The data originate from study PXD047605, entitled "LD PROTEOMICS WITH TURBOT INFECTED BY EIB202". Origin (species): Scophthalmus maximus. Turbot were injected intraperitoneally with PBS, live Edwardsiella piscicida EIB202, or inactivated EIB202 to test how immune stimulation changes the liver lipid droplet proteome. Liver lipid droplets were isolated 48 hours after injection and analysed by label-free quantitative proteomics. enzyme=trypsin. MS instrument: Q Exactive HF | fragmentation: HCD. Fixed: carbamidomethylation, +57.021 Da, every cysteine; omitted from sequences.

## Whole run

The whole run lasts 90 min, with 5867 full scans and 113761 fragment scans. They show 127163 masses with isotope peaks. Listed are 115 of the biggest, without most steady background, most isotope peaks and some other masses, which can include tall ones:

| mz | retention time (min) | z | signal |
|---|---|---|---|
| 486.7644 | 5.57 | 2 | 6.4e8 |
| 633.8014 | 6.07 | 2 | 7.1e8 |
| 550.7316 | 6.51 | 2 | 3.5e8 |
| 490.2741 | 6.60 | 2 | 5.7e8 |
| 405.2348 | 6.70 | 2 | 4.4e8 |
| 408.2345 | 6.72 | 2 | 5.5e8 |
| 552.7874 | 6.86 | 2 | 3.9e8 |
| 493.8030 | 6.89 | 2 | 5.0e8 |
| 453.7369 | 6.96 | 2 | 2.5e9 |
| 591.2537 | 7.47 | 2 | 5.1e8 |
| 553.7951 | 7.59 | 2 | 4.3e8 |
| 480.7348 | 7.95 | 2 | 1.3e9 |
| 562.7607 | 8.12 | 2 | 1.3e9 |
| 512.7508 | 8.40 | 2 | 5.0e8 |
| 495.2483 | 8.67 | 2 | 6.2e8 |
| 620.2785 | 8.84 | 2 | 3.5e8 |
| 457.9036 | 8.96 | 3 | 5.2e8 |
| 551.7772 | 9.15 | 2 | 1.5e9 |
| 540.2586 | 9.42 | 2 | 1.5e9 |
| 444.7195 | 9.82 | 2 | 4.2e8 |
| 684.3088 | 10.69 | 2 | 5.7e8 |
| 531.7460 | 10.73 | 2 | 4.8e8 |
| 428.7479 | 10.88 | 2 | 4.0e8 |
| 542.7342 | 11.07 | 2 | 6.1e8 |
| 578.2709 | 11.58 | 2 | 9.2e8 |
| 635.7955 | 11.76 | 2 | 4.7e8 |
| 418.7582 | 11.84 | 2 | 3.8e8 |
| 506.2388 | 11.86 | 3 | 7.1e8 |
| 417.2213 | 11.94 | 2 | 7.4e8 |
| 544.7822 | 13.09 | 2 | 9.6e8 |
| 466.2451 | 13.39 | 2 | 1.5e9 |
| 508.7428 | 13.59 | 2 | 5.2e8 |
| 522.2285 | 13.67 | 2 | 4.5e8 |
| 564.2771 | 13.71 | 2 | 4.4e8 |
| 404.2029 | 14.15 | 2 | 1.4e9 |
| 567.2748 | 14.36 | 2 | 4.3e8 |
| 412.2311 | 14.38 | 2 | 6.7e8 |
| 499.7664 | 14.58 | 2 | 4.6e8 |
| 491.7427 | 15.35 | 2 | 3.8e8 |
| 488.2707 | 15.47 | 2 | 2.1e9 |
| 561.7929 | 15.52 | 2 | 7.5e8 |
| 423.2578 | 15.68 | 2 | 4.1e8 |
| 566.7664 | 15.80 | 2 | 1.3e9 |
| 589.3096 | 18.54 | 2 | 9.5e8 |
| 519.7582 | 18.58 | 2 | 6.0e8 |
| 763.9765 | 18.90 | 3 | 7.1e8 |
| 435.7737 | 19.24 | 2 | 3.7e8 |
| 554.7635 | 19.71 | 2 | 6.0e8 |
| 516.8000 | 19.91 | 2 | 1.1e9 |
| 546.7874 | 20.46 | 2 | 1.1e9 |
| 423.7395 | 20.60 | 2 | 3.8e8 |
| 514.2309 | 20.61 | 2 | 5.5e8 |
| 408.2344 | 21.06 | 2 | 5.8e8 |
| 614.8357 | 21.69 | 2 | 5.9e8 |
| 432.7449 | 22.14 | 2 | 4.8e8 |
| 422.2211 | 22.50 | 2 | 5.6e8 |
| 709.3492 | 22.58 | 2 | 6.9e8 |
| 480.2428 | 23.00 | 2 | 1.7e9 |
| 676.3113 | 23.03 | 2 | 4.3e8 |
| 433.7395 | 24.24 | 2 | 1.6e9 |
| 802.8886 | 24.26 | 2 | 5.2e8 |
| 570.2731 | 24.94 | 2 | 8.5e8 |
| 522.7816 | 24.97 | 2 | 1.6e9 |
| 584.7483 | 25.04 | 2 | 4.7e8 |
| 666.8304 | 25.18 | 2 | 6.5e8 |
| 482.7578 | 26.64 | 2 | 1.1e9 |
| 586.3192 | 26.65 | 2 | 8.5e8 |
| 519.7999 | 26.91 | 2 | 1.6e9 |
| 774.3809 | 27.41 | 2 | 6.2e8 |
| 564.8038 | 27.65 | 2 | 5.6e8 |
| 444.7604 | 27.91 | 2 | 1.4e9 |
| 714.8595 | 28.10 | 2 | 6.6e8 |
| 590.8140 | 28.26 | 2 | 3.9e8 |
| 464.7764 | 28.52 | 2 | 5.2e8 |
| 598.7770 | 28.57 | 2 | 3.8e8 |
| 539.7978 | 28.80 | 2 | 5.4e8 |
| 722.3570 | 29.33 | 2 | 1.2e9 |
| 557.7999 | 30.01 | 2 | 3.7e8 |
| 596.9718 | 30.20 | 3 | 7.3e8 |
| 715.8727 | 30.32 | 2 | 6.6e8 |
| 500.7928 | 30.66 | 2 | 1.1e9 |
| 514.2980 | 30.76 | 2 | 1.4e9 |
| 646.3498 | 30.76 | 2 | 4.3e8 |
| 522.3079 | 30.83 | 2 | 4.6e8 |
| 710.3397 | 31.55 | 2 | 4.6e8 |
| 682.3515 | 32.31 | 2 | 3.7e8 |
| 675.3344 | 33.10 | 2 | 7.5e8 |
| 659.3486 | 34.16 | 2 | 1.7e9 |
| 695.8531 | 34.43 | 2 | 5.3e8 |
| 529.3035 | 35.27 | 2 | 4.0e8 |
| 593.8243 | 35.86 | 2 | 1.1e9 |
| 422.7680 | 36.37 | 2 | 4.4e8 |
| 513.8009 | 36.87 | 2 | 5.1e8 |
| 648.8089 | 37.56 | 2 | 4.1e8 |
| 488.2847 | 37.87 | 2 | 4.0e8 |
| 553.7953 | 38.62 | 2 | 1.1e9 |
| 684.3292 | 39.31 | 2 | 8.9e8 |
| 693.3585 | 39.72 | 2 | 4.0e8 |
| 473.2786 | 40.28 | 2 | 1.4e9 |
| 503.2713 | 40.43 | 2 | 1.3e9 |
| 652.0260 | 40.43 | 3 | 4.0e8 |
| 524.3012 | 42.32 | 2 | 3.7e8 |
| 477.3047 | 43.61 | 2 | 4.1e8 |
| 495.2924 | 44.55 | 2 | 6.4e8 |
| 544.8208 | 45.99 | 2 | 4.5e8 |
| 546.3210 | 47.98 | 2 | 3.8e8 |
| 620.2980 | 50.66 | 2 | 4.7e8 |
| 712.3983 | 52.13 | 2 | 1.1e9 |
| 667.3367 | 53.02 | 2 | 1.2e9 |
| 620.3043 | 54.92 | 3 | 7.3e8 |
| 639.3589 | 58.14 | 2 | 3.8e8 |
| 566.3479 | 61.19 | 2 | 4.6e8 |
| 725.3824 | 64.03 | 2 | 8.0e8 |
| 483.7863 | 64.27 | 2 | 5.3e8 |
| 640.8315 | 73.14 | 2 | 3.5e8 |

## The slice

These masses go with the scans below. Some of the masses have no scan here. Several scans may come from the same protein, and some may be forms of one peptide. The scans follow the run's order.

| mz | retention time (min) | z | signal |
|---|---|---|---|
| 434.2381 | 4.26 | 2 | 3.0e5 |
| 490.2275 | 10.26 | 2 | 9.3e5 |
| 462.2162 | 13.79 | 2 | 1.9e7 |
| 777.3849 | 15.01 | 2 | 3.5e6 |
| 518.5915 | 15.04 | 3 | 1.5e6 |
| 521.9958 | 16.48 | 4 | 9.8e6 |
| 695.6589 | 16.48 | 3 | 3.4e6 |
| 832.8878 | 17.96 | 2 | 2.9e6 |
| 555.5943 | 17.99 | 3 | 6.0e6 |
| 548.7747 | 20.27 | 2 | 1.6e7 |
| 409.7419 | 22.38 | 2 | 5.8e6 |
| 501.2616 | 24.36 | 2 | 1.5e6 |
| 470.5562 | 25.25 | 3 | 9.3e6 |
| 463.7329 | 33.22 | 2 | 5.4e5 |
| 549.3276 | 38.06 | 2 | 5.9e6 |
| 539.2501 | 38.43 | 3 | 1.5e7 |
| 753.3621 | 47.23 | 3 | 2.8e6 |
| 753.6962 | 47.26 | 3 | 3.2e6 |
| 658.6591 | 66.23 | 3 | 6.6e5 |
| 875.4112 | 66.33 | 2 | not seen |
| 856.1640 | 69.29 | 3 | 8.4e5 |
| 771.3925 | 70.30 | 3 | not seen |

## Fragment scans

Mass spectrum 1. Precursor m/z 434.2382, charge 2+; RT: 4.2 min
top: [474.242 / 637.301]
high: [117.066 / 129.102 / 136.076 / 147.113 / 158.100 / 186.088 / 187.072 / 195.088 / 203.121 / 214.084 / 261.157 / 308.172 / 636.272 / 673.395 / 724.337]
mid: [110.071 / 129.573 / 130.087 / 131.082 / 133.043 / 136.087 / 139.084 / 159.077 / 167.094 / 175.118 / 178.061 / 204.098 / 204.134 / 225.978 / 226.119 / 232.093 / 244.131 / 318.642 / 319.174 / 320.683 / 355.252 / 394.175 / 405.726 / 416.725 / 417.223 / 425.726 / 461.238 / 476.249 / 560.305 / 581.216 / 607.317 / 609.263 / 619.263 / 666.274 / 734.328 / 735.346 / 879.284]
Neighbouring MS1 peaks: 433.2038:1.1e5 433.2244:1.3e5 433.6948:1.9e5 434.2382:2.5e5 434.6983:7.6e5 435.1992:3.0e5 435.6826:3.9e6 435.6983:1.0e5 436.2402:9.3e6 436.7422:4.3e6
Annotation:
y1 +K	147.113
y2 +N	261.157
y4 +AE	461.238
y5 +V	560.305
y6 +I	673.395
y7^2 +H	405.726
b2 +GH	195.088
b3 +I	308.172
b6 +VAE	607.317
y1-H2O	129.102
y1-NH3	130.087
y2-NH3	244.131
a2	167.094
p-NH3^2	425.726
immonium H	110.071
Proposed peptide: GHIVAENK
Probability: 0.99

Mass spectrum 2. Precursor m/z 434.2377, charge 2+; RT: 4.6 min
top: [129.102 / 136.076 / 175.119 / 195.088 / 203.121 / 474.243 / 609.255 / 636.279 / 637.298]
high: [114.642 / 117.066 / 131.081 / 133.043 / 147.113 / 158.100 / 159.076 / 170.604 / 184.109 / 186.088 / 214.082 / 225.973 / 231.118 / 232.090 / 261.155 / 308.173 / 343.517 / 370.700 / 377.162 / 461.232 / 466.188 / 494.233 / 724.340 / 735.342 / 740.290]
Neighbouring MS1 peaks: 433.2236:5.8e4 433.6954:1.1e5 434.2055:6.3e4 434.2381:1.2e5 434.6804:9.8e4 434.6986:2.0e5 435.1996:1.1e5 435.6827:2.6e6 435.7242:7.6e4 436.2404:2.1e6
The same precursor as scan 1 and at about the same time. The peaks in common include that scan's b2, b3, y1, y2 and y4.
Annotation:
y1 +K	147.113
y2 +N	261.155
y4 +AE	461.232
y4^2	231.118
b2 +GH	195.088
b3 +I	308.173
y1-H2O	129.102
Proposed peptide: GHIVAENK
Probability: 0.95

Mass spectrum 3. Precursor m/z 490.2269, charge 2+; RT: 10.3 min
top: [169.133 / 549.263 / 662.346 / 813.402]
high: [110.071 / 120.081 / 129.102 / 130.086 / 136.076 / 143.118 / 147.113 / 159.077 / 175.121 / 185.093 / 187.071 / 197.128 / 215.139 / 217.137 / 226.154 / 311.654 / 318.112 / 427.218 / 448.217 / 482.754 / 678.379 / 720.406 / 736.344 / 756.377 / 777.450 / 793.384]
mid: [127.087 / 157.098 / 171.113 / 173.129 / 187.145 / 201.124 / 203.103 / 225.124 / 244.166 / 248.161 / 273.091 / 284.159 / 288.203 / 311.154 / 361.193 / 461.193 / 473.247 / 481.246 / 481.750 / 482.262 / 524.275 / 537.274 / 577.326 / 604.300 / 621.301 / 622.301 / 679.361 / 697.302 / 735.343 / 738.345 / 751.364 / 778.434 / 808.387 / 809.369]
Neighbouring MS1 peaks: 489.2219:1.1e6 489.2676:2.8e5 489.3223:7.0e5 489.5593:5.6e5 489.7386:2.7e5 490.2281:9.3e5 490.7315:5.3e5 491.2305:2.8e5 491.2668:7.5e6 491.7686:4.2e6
Annotation:
y1 +R	175.121
y4 +SAD	448.217
y5 +T	549.263
y6 +I	662.346
y7 +M	793.384
b2 +DA	187.071
b3 +M	318.112
a2	159.077
Proposed peptide: DAMITSADR
Probability: 0.90

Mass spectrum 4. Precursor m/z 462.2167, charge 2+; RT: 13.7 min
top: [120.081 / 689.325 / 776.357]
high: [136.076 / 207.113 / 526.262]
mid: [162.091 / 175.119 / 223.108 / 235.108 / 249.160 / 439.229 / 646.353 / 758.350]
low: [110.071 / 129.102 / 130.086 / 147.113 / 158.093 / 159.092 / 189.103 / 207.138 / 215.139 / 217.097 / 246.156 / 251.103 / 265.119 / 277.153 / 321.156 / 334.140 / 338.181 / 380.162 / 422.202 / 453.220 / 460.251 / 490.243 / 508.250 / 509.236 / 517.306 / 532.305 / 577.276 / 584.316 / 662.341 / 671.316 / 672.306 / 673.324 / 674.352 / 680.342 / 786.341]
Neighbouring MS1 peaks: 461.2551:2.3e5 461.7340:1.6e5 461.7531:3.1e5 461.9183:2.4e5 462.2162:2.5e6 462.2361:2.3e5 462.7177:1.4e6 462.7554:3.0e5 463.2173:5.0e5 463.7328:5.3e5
Annotation:
y1 +R	175.119
y2 +Y	338.181
y3 +T	439.229
y4 +S	526.262
y5 +Y	689.325
y6 +S	776.357
b2 +FS	235.108
y1-NH3	158.093
y2-NH3	321.156
y3-NH3	422.202
y4-H2O	508.250
y4-NH3	509.236
y5-H2O	671.316
y6-H2O	758.350
b2-H2O	217.097
b3-H2O	380.162
a2	207.113
internal-SY-CO	223.108
internal-SY	251.103
internal-TY	265.119
immonium F	120.081
immonium Y	136.076
Proposed peptide: FSYSTYR
Probability: 0.99

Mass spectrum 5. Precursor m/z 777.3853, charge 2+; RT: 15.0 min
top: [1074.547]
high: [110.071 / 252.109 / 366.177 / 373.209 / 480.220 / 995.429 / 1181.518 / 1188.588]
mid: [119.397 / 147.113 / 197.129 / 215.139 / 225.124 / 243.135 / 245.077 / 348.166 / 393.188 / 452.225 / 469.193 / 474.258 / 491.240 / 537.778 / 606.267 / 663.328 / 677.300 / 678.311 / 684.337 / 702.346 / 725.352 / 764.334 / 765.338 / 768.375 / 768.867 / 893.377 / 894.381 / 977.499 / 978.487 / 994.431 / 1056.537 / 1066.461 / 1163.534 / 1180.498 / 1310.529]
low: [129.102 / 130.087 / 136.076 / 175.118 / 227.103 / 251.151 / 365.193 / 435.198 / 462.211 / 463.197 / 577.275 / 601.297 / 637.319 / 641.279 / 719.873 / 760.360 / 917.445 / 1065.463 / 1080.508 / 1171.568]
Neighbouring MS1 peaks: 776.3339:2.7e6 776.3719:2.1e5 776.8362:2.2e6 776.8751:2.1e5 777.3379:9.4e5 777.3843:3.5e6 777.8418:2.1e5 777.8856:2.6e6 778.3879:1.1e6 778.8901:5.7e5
Annotation:
y1 +K	147.113
y3 +PE	373.209
y4 +T	474.258
y5 +Y	637.319
y9	977.499
y10 +P	1074.547
y10^2	537.778
y11 +N	1188.588
y12^2 +H	663.328
y13^2 +L	719.873
b3 +DLH	366.177
b4 +N	480.220
b5 +P	577.275
b9	917.445
b10 +Y	1080.508
y1-H2O	129.102
y1-NH3	130.087
y10-H2O	1056.537
y11-NH3	1171.568
b3-H2O	348.166
b4-H2O	462.211
b4-NH3	463.197
b11-H2O	1163.534
a4	452.225
p-H2O^2	768.375
p-NH3^2	768.867
internal-PE	227.103
internal-LH	251.151
internal-HN	252.109
internal-LHN	365.193
internal-PPTAAY	601.297
immonium H	110.071
immonium Y	136.076
Proposed peptide: DLHNPPTAAYTPEK
Probability: 0.99
Another precursor seems to contribute: ELEDATESADAMNR, 2+, precursor 776.33. Ions: y1 175.118, b2 243.135, y4 491.240, y5 606.267, y6 677.300, y7 764.334, y8 893.377, y9 994.431, y10 1065.463, y11 1180.498

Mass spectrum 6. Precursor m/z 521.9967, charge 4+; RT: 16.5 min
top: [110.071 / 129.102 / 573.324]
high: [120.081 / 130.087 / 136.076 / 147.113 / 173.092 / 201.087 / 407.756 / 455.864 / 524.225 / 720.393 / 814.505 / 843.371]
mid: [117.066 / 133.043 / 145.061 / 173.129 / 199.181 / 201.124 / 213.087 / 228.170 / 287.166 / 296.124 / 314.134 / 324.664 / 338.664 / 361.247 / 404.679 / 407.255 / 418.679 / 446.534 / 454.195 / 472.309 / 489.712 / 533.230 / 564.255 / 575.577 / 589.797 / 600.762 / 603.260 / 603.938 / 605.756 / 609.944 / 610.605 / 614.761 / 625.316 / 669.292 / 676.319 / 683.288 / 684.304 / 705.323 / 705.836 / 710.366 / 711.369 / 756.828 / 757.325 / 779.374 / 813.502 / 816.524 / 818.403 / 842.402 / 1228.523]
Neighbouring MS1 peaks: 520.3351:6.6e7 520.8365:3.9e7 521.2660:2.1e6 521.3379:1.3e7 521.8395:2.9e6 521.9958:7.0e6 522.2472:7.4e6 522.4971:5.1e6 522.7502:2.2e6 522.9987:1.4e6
Annotation:
y1 +K	147.113
y3 +TL	361.247
y5 +PD	573.324
y5^2	287.166
y6 +F	720.393
y10^2	589.797
y11^2 +A	625.316
y12^2 +C	705.323
y15^3 +SGH	564.255
y16^3 +H	609.944
b2 +SG	145.061
b7	676.319
b7^2	338.664
b8^2 +C	418.679
b9^2 +A	454.195
b10^2 +A	489.712
b11^2 +S	533.230
b12 +Y	1228.523
b12^2	614.761
b13^2 +H	683.288
b13^3	455.864
b14^2 +F	756.828
b16^3 +PD	575.577
y1-H2O	129.102
y1-NH3	130.087
b11-H2O^2	524.225
b12-H2O^2	605.756
a2	117.066
internal-PD	213.087
internal-PDT-H2O	296.124
internal-PDT	314.134
immonium H	110.071
immonium F	120.081
immonium C(cam)	133.043
immonium Y	136.076
b14^2+i	757.325
Proposed peptide: SGLHSGHCAASYHFPDTLK
Probability: 0.99

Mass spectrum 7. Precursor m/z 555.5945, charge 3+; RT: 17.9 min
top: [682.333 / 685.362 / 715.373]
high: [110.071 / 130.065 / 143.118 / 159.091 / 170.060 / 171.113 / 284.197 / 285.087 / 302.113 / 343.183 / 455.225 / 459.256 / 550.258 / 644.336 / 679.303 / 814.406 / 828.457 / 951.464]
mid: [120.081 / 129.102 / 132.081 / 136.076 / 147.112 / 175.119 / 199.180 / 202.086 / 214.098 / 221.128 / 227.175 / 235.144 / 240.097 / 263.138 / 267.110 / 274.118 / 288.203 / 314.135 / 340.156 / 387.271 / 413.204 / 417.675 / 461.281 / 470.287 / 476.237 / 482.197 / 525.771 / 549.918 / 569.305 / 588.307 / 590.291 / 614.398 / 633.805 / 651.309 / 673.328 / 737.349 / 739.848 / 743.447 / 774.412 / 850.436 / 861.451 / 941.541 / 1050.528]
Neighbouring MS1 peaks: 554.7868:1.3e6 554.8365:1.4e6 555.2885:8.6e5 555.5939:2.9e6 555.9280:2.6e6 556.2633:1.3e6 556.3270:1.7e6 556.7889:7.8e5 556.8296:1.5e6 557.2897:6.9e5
Annotation:
y1 +R	175.119
y6	588.307
y7 +P	685.362
y7^2	343.183
y8 +E	814.406
y9 +H	951.464
y9^2	476.237
y10 +V	1050.528
y10^2	525.771
y11^2 +E	590.291
y12^2 +S	633.805
y13^2 +P	682.333
y13^3	455.225
y14^2 +D	739.848
b2 +WD	302.113
y13-H2O^2	673.328
a2	274.118
p-NH3^3	549.918
internal-HE	267.110
internal-PSE	314.135
internal-PSEV	413.204
internal-PSEVH	550.258
internal-PSEVHE	679.303
immonium H	110.071
immonium W	159.091
Proposed peptide: WDPSEVHEPGSTAPR
Probability: 0.99
Another precursor seems to contribute: AVLIAGQPGTGK, 2+, precursor 556.33. Ions: y1 147.112, b2 171.113, b3 284.197, y5 459.256, y7 644.336, y8 715.373, y9 828.457, y10 941.541

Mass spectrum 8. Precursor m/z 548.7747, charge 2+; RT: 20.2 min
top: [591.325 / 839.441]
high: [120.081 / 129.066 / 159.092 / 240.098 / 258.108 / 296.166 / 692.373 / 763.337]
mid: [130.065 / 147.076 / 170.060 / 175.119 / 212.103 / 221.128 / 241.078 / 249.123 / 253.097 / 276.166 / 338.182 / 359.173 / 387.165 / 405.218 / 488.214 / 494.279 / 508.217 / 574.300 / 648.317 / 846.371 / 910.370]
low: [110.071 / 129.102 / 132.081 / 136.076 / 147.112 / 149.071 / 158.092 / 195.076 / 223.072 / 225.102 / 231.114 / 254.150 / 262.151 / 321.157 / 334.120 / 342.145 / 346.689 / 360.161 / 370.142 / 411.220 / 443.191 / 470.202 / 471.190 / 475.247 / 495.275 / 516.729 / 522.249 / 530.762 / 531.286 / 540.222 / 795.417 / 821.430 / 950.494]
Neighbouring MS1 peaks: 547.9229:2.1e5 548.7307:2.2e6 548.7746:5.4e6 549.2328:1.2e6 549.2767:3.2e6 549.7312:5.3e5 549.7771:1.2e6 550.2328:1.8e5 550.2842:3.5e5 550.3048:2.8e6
Annotation:
y1 +R	175.119
y2 +Y	338.182
y5 +PGV	591.325
y5^2	296.166
y6 +T	692.373
y6^2	346.689
y7 +F	839.441
b2 +EQ	258.108
y1-NH3	158.092
y2-NH3	321.157
y5-NH3	574.300
y7-H2O	821.430
y7-H2O^2	411.220
y8-H2O^2	475.247
b2-H2O	240.098
b3-H2O	387.165
b4-H2O	488.214
internal-FT-CO	221.128
internal-FT-H2O	231.114
internal-FT	249.123
internal-PGV	254.150
immonium F	120.081
immonium Y	136.076
Proposed peptide: EQFTPGVYR
Probability: 0.99

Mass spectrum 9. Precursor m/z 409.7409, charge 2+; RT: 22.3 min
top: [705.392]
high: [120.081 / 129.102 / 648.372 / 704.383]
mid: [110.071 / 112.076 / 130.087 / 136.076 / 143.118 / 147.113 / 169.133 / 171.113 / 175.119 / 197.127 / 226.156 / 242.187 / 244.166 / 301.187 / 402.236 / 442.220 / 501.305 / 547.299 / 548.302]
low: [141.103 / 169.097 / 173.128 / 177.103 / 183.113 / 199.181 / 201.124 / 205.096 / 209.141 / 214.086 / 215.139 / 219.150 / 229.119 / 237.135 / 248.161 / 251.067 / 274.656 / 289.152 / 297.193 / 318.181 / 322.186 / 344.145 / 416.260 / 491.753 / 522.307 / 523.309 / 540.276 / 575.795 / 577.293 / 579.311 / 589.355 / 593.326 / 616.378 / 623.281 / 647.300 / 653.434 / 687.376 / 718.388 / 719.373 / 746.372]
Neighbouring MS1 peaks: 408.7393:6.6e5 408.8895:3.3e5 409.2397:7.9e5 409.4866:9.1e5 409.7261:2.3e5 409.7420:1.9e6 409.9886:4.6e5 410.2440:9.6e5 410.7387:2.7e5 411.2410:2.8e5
Annotation:
y1 +K	147.113
y2 +P	244.166
y3 +G	301.187
y4 +T	402.236
y5 +V	501.305
y6 +F	648.372
y7 +G	705.392
b2 +IG	171.113
b3 +F	318.181
y1-H2O	129.102
y1-NH3	130.087
y2-H2O	226.156
y7-H2O	687.376
a2	143.118
internal-VT-CO	173.128
internal-GF-CO	177.103
internal-VT-H2O	183.113
internal-VT	201.124
internal-GF	205.096
immonium F	120.081
Proposed peptide: IGFVTGPK
Probability: 0.99

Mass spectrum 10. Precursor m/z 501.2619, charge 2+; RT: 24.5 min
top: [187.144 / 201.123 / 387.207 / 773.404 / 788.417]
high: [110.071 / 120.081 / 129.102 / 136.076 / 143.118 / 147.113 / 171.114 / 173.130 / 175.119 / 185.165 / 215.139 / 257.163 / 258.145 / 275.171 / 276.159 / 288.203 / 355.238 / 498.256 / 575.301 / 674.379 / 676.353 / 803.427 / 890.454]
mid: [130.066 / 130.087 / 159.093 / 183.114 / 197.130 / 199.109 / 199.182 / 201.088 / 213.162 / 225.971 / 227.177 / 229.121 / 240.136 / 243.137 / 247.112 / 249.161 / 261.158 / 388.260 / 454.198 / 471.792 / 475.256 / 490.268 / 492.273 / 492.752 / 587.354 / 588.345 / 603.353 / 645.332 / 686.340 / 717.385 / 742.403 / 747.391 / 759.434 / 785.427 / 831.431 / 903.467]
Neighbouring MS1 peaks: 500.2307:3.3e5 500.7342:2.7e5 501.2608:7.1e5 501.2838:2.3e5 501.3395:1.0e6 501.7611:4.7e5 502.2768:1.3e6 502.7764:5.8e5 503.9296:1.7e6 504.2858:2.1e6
Annotation:
y1 +K	147.113
y2 +E	276.159
y5 +ALD	575.301
y6 +T	676.353
y7 +P	773.404
y7^2	387.207
b2 +DL	229.121
b5 +PTA	498.256
y1-H2O	129.102
y1-NH3	130.087
y2-H2O	258.145
a2	201.123
p-NH3^2	492.752
Proposed peptide: DLPTALDEK
Probability: 0.90

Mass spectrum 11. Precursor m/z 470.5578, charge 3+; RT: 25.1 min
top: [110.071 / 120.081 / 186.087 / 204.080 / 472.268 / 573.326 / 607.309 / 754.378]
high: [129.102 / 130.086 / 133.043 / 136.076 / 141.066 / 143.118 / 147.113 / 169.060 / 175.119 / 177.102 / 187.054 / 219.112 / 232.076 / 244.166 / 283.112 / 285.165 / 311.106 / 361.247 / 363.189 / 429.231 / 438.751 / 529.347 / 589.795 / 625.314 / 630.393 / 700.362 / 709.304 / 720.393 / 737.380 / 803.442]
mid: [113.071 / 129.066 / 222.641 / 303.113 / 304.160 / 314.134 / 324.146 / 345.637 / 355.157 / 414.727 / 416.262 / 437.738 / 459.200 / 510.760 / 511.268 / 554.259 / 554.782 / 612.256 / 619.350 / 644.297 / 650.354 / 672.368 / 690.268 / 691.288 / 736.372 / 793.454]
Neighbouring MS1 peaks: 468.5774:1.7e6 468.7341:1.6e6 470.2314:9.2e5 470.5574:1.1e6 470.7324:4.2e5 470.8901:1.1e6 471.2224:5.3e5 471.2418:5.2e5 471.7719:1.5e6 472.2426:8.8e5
Compared with scan 6, the neutral mass is about 675.31 Da lighter. Shared peaks include that scan's y1, y3, y5, y6, y10^2 and y11^2. Shifted by that mass, divided by the ion's charge: scan 6's b13^2 to 345.637 (b6^2 here).
Annotation:
y1 +K	147.113
y3 +TL	361.247
y5 +PD	573.326
y6 +F	720.393
y7^2 +H	429.231
y8^2 +Y	510.760
y10^2 +AS	589.795
y11^2 +A	625.314
b2 +CA	232.076
b3 +A	303.113
b6 +SYH	690.268
b6^2	345.637
y1-H2O	129.102
y1-NH3	130.086
a1	133.043
a2	204.080
internal-PDT	314.134
internal-ASYH	459.200
immonium H	110.071
immonium F	120.081
immonium Y	136.076
Proposed peptide: CAASYHFPDTLK
Probability: 0.99

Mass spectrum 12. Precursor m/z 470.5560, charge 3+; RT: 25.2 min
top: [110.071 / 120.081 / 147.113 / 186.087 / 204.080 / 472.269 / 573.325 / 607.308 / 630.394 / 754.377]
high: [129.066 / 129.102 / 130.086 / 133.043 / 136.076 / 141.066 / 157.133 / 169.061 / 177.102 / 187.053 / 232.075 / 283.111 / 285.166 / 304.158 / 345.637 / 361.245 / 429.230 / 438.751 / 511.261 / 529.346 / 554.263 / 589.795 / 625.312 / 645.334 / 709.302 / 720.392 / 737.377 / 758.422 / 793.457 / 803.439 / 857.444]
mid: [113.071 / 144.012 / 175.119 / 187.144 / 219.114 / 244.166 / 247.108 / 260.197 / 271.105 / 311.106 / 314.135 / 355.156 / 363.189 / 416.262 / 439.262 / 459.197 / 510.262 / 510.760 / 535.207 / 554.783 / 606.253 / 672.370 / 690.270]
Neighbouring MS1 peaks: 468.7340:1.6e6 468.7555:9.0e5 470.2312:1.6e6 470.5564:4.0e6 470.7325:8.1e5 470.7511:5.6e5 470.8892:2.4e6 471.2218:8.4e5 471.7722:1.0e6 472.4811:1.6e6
The same precursor as scan 11 and at about the same time. Recurring here: that scan's y1, y3, y5, y6, y7^2, y8^2, y10^2 and y11^2.
Annotation:
y1 +K	147.113
y2 +L	260.197
y3 +T	361.245
y5 +PD	573.325
y6 +F	720.392
y7 +H	857.444
y7^2	429.230
y8^2 +Y	510.760
y10^2 +AS	589.795
y11^2 +A	625.312
b2 +CA	232.075
b6	690.270
b6^2	345.637
y1-H2O	129.102
y1-NH3	130.086
a1	133.043
a2	204.080
internal-PDT	314.135
internal-ASYH	459.197
immonium H	110.071
immonium F	120.081
immonium Y	136.076
y8^2+i	511.261
Proposed peptide: CAASYHFPDTLK
Probability: 0.99

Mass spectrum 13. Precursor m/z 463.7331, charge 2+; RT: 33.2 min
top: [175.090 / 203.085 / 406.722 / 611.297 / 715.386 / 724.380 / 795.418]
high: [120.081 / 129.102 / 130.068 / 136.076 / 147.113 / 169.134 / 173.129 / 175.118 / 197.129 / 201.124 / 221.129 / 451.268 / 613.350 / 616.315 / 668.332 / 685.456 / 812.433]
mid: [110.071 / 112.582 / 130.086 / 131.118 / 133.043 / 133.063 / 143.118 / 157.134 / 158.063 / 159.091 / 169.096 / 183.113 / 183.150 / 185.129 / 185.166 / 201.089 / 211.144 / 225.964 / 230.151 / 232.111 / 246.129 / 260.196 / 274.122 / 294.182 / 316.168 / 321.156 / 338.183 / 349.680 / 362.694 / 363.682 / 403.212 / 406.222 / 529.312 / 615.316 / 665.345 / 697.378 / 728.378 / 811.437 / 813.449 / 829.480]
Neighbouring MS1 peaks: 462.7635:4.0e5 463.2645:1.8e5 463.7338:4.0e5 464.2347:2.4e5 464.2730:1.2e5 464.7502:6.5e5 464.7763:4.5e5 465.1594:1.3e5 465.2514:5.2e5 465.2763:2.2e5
Annotation:
y1 +R	175.118
y2 +Y	338.183
y3 +L	451.268
y4 +C	611.297
y5 +L	724.380
y5^2	362.694
y6 +A	795.418
b2 +MA	203.085
b3 +L	316.168
y2-NH3	321.156
a2	175.090
immonium C(cam)	133.043
immonium Y	136.076
Proposed peptide: MALCLYR
Probability: 0.99

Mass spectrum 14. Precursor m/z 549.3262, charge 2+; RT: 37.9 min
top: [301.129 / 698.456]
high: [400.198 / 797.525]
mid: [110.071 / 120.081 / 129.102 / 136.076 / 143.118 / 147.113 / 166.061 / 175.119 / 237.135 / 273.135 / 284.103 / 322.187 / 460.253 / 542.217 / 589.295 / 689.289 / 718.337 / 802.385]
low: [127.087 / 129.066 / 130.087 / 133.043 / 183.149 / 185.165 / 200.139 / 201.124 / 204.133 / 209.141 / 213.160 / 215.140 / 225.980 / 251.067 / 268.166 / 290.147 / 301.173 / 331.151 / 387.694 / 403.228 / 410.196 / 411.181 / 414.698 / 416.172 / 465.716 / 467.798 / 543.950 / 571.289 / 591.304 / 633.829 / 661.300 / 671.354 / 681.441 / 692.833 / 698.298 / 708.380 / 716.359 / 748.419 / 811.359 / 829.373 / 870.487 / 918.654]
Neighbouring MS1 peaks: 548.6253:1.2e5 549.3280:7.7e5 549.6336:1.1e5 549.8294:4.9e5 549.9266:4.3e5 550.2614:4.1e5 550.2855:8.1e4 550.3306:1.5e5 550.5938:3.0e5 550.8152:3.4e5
Annotation:
y1 +R	175.119
y6	698.456
y7 +V	797.525
y8^2 +H	467.798
b2 +YH	301.129
b3 +V	400.198
a2	273.135
internal-LS	201.124
internal-HV-CO	209.141
internal-HV	237.135
immonium H	110.071
immonium Y	136.076
Proposed peptide: YHVPLLLSR
Probability: 0.55
Another precursor seems to contribute: CLHMFLQEEGIDR, 3+, precursor 549.93. Ions: y2 290.147, y3 403.228, b3 411.181, y4 460.253, y5 589.295, b5 689.289, y6 718.337

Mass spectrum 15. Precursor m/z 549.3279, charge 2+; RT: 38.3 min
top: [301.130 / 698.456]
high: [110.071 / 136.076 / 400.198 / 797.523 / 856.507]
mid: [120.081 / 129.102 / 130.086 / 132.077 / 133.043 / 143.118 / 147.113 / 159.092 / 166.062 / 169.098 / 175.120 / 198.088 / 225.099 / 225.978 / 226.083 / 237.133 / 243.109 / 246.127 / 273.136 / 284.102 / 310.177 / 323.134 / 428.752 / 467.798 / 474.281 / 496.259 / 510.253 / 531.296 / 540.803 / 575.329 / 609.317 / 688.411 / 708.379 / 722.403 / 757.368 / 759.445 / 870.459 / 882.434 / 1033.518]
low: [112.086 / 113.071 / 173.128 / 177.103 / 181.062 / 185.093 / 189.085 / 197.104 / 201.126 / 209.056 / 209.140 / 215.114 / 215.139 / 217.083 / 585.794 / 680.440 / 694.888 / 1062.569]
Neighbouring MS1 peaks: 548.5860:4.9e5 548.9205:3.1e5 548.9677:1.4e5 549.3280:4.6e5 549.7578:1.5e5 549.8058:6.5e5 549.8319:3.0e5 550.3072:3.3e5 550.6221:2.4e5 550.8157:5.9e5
Annotation:
y1 +R	175.120
y6	698.456
y7 +V	797.523
y8^2 +H	467.798
b2 +YH	301.130
b3 +V	400.198
y6-H2O	680.440
a2	273.136
internal-HV-CO	209.140
internal-HV	237.133
immonium H	110.071
immonium R-NH3	112.086
immonium Y	136.076
Proposed peptide: YHVPLLLSR
Probability: 0.65

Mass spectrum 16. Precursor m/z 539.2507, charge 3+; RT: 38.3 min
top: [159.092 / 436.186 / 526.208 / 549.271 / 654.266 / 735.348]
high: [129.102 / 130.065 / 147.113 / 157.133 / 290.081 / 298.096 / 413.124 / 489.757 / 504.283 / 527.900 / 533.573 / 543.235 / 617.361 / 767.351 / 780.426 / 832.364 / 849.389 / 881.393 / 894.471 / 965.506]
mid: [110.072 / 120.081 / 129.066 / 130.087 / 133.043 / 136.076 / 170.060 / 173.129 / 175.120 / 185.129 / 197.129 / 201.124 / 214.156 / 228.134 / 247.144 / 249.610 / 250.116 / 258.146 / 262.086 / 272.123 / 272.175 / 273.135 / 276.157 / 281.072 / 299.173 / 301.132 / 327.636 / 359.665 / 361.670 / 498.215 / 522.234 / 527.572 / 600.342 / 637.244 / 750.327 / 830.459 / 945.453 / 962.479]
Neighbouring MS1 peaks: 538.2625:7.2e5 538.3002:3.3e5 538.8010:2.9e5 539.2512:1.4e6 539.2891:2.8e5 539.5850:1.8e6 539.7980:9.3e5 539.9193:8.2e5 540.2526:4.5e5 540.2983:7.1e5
Annotation:
y1 +K	147.113
y2 +E	276.157
y3 +C	436.186
y4 +I	549.271
y5 +W	735.348
y6 +N	849.389
y7 +L	962.479
b2 +CH	298.096
b3 +D	413.124
b4 +L	526.208
b5 +Q	654.266
b5^2	327.636
b6 +L	767.351
b7 +N	881.393
y1-H2O	129.102
y1-NH3	130.087
y2-H2O	258.146
y5-NH3^2	359.665
y6-NH3	832.364
y7-NH3	945.453
b5-NH3	637.244
b6-NH3	750.327
a1	133.043
a4	498.215
p-NH3^3	533.573
internal-LN	228.134
internal-CE-CO	262.086
internal-NW-CO	273.135
internal-CE	290.081
internal-NW	301.132
immonium H	110.072
immonium W	159.092
Proposed peptide: CHDLQLNWICEK
Probability: 0.99
Another precursor seems to contribute: LANYLETVR, 2+, precursor 539.80. Ions: y1 175.120, b2 185.129, b3 299.173, y5 617.361, y6 780.426, y7 894.471, y8 965.506

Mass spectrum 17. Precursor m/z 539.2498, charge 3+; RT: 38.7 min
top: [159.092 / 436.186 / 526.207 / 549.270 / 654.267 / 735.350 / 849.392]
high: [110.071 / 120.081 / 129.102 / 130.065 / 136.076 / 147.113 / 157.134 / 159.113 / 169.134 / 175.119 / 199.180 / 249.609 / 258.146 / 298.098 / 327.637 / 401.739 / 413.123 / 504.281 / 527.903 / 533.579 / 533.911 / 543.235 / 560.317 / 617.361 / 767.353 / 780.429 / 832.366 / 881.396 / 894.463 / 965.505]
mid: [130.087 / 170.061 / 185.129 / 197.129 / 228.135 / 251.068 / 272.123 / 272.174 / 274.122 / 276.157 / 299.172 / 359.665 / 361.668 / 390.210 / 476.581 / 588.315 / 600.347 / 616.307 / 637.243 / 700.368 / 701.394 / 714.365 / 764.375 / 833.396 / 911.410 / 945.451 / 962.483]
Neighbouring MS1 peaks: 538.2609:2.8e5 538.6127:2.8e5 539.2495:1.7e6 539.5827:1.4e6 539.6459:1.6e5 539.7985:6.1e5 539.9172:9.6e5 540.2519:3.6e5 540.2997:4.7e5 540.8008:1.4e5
Same precursor as scan 16 and at about the same time. The peaks in common include scan 16's b7, y1, y2, y3, y4, y5, y6 and y7.
Annotation:
y1 +K	147.113
y2 +E	276.157
y3 +C	436.186
y4 +I	549.270
y5 +W	735.350
y6 +N	849.392
y7 +L	962.483
b2 +CH	298.098
b3 +D	413.123
b4 +L	526.207
b5 +Q	654.267
b5^2	327.637
b6 +L	767.353
b7 +N	881.396
y1-H2O	129.102
y1-NH3	130.087
y2-H2O	258.146
y5-NH3^2	359.665
y6-NH3	832.366
y7-NH3	945.451
b5-NH3	637.243
p-NH3^3	533.579
internal-LN	228.135
internal-IC	274.122
immonium H	110.071
immonium W	159.092
p-NH3^3+i	533.911
Proposed peptide: CHDLQLNWICEK
Probability: 0.99

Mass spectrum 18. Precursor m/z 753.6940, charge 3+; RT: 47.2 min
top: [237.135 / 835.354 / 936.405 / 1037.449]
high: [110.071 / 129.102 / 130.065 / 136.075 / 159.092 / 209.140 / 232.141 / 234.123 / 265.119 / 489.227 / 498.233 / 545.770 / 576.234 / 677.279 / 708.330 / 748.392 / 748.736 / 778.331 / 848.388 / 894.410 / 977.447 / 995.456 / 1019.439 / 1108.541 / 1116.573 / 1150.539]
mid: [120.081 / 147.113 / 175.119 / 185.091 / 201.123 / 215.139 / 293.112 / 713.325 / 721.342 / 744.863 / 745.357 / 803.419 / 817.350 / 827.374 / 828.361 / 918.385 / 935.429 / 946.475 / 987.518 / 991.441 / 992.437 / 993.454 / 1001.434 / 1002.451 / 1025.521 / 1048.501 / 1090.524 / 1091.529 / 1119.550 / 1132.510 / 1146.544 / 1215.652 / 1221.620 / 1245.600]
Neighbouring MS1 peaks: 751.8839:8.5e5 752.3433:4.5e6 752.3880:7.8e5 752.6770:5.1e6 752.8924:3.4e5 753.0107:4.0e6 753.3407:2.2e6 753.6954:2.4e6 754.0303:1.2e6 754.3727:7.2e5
Annotation:
y1 +R	175.119
y2 +G	232.141
y5 +NDD	576.234
y6 +T	677.279
y7 +T	778.331
y8 +G	835.354
y9 +T	936.405
y10 +T	1037.449
y11 +I	1150.539
b2 +HV	237.135
b7	708.330
b8 +W	894.410
b9 +T	995.456
b9^2	498.233
b10 +L	1108.541
b11 +I	1221.620
y8-H2O	817.350
y9-H2O	918.385
y10-H2O	1019.439
y12-H2O	1245.600
b9-H2O	977.447
b9-H2O^2	489.227
b10-H2O	1090.524
b10-H2O^2	545.770
a2	209.140
internal-PS	185.091
internal-TL	215.139
immonium H	110.071
immonium W	159.092
b10-H2O+i	1091.529
Proposed peptide: HVPSTDAWTLITTGTTNDDGR selected as M+1
Probability: 0.99

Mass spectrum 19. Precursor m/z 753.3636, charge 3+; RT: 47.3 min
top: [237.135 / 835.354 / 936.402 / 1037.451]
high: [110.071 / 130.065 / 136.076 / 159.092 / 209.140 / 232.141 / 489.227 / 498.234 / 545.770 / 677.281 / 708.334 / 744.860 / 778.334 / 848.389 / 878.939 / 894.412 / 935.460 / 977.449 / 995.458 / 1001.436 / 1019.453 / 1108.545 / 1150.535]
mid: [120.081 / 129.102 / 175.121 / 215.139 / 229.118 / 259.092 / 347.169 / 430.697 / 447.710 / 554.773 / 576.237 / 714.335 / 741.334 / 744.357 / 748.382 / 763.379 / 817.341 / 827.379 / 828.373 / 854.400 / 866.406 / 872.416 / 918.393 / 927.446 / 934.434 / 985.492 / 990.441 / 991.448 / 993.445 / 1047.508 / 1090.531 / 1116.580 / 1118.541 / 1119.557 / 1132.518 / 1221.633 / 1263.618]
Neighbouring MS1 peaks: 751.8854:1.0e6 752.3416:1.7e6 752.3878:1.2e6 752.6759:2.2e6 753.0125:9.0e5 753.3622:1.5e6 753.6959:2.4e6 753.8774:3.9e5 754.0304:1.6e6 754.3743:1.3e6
Annotation:
y1 +R	175.121
y2 +G	232.141
y3 +D	347.169
y5 +ND	576.237
y6 +T	677.281
y7 +T	778.334
y8 +G	835.354
y9 +T	936.402
y10 +T	1037.451
y11 +I	1150.535
y12 +L	1263.618
b2 +HV	237.135
b7	708.334
b8 +W	894.412
b8^2	447.710
b9 +T	995.458
b9^2	498.234
b10 +L	1108.545
b10^2	554.773
b11 +I	1221.633
y8-H2O	817.341
y9-H2O	918.393
y11-H2O	1132.518
b9-H2O	977.449
b9-H2O^2	489.227
b10-H2O	1090.531
b10-H2O^2	545.770
a2	209.140
internal-TL	215.139
immonium H	110.071
immonium W	159.092
Proposed peptide: HVPSTDAWTLITTGTTNDDGR
Probability: 0.99

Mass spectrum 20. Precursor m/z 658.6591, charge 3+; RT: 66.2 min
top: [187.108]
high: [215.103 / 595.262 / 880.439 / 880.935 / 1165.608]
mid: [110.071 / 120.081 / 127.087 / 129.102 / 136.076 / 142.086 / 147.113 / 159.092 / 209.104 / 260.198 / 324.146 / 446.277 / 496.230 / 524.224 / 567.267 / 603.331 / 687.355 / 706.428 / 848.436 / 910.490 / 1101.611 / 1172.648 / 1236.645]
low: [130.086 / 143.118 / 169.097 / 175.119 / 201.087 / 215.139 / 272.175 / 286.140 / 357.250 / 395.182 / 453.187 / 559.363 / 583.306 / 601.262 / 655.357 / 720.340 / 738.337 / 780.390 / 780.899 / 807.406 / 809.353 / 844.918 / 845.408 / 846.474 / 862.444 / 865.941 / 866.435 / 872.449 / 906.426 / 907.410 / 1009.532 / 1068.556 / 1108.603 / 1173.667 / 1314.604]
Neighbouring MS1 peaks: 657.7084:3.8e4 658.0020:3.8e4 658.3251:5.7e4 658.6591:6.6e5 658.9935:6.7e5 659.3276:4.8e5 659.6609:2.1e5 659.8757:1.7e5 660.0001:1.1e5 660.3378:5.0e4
Annotation:
y1 +K	147.113
y2 +I	260.198
y3 +W	446.277
y4 +L	559.363
y5 +F	706.428
y7 +GM[Oxidation]	910.490
y9 +SA	1068.556
y10 +P	1165.608
y10^2	583.306
y11 +A	1236.645
y12^2 +H	687.355
y13^2 +W	780.390
y14^2 +E	844.918
y15^2 +A	880.439
b2 +DV	215.103
b3 +A	286.140
b5 +EW	601.262
b7 +HA	809.353
y1-H2O	129.102
y1-NH3	130.086
y10-CH4SO	1101.611
y11-CH4SO	1172.648
y12-CH4SO^2	655.357
y15-CH4SO^2	848.436
a2	187.108
internal-AP	169.097
internal-AE	201.087
internal-HA	209.104
internal-WH	324.146
internal-WHA	395.182
internal-EWH	453.187
internal-AEWH	524.224
immonium H	110.071
immonium F	120.081
immonium W	159.092
y13^2+i	780.899
y15^2+i	880.935
Proposed peptide: DVAEWHAPSAGM[Oxidation]FLWIK
Probability: 0.99

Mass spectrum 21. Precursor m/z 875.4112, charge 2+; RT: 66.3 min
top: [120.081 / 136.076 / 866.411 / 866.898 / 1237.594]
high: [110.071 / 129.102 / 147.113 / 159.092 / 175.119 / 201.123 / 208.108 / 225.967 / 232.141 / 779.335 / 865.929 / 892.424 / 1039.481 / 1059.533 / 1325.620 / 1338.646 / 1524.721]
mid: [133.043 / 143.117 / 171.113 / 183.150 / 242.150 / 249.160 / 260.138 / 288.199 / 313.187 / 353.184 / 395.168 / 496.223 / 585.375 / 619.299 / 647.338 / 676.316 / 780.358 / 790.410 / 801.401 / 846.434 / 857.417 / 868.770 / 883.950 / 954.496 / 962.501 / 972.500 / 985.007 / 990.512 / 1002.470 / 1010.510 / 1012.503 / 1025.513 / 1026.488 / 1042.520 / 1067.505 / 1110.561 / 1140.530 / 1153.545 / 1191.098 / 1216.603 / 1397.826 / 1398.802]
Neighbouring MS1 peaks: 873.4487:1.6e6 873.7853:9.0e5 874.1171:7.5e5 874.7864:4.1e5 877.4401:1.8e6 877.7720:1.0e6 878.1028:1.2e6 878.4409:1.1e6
Annotation:
y1 +R	175.119
y2 +G	232.141
y7	779.335
y8 +L	892.424
y9 +F	1039.481
y10 +T	1140.530
y11 +P	1237.594
y11^2	619.299
y12 +T	1338.646
y13 +W	1524.721
b2-H2O	208.108
b3-NH3	395.168
b4-NH3	496.223
p-H2O^2	866.411
p-NH3^2	866.898
internal-LS	201.123
immonium F	120.081
immonium W	159.092
Proposed peptide: QPWTPTFLSMDVDGR
Probability: 0.90

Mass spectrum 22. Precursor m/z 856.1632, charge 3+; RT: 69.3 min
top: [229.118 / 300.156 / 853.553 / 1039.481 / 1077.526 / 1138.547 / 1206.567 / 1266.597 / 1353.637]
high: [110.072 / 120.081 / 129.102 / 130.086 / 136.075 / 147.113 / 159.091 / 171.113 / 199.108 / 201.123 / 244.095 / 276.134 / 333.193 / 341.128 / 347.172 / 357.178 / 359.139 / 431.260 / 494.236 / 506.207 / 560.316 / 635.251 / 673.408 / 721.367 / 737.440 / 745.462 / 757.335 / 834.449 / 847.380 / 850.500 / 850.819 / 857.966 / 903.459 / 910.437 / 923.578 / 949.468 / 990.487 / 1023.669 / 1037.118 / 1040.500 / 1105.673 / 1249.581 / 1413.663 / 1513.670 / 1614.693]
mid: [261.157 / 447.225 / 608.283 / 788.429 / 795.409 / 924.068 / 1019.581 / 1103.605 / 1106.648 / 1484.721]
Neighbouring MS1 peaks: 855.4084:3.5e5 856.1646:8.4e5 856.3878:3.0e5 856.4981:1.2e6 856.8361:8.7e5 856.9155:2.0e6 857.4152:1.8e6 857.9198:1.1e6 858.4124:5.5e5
Annotation:
y1 +K	147.113
y2 +N	261.157
y4 +LG	431.260
y8	853.553
y10 +GI	1023.669
y14^2	745.462
y17^2 +LDK	923.578
y19^2 +NL	1037.118
y20^2 +H	1105.673
y20^3	737.440
b2 +NE	244.095
b3 +L	357.178
b4 +H	494.236
b5 +N	608.283
b6 +L	721.367
b7 +L	834.449
b8 +D	949.468
y1-H2O	129.102
y1-NH3	130.086
p-NH3^3	850.500
immonium H	110.072
Proposed peptide: NELHNLLDKPQLQGIPILVLGNK
Probability: 0.99
Another precursor seems to contribute: DIAFQVEDCDFLIK, 2+, precursor 856.92. Ions: b2 229.118, b3 300.156, b4 447.225, y6 795.409, y7 910.437, y8 1039.481, y9 1138.547, y12 1484.721

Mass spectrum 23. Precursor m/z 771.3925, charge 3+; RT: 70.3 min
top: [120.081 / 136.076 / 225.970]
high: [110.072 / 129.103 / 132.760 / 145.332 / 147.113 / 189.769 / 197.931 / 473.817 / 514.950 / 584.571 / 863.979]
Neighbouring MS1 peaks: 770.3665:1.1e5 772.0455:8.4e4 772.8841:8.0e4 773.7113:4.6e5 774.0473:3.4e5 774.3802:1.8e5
Annotation: -
Proposed peptide: no confident match

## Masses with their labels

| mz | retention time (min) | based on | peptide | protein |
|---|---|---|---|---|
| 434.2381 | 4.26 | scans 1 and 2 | GHIVAENK | 5-hydroxyisourate hydrolase (A0A2U9BCE4) |
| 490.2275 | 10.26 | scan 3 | DAMITSADR | aadat |
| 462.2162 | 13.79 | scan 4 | FSYSTYR | 5-hydroxyisourate hydrolase (A0A2U9BCE4) |
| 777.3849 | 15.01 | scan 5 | DLHNPPTAAYTPEK | aadat |
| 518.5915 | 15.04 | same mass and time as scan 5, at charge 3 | DLHNPPTAAYTPEK | aadat |
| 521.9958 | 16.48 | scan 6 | SGLHSGHCAASYHFPDTLK | C-type lectin domain-containing protein (A0A8D2ZTG8) |
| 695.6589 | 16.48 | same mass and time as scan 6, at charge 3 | SGLHSGHCAASYHFPDTLK | C-type lectin domain-containing protein (A0A8D2ZTG8) |
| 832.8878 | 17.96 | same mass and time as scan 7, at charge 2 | WDPSEVHEPGSTAPR | aadat |
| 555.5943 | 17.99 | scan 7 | WDPSEVHEPGSTAPR | aadat |
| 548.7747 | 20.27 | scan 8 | EQFTPGVYR | 5-hydroxyisourate hydrolase (A0A2U9BCE4) |
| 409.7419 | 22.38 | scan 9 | IGFVTGPK | aadat |
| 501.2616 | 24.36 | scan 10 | DLPTALDEK | alpha-1,2-Mannosidase (A0A2U9BFT1) |
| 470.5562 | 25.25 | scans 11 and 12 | CAASYHFPDTLK | C-type lectin domain-containing protein (A0A8D2ZTG8) |
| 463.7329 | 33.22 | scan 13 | MALCLYR | 5-hydroxyisourate hydrolase (A0A2U9BCE4) |
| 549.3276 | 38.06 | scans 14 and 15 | YHVPLLLSR (uncertain) | 5-hydroxyisourate hydrolase (A0A2U9BCE4), if the peptide is right |
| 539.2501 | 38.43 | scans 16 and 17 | CHDLQLNWICEK | C-type lectin domain-containing protein (A0A8D2ZTG8) |
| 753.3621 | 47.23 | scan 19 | HVPSTDAWTLITTGTTNDDGR | 5-hydroxyisourate hydrolase (A0A2U9BCE4) |
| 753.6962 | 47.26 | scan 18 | HVPSTDAWTLITTGTTNDDGR selected as M+1 | 5-hydroxyisourate hydrolase (A0A2U9BCE4) |
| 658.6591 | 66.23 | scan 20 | DVAEWHAPSAGM[Oxidation]FLWIK | aadat |
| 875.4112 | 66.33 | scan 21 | QPWTPTFLSMDVDGR | aadat |
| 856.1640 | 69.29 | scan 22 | NELHNLLDKPQLQGIPILVLGNK | alpha-1,2-Mannosidase (A0A2U9BFT1) |
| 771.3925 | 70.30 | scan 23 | unlabelled | - |

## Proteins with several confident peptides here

- Scans 1, 2, 4, 8, 13, 18 and 19: 5 peptides of 5-hydroxyisourate hydrolase (SMAX5B_012555, A0A2U9BCE4). These scans cover residues 212-219, 246-273, 281-289 and 332-338 of its 340 residues. Scans 14 and 15 may belong here too.
- Scans 3, 5, 7, 9, 20 and 21: 6 peptides of Kynurenine/alpha-aminoadipate aminotransferase, mitochondrial (aadat, A0A8D3BWH9). These scans cover residues 93-106, 178-192, 241-255, 272-279, 332-340 and 344-360 of its 461 residues.
- Scans 6, 11, 12, 16 and 17: 3 peptides of C-type lectin domain-containing protein (A0A8D2ZTG8). These scans cover residues 181-199 and 206-217 of its 221 residues.
- Scans 10 and 22: 2 peptides of alpha-1,2-Mannosidase (SMAX5B_002205, A0A2U9BFT1). These scans cover residues 109-131 and 133-141 of its 763 residues.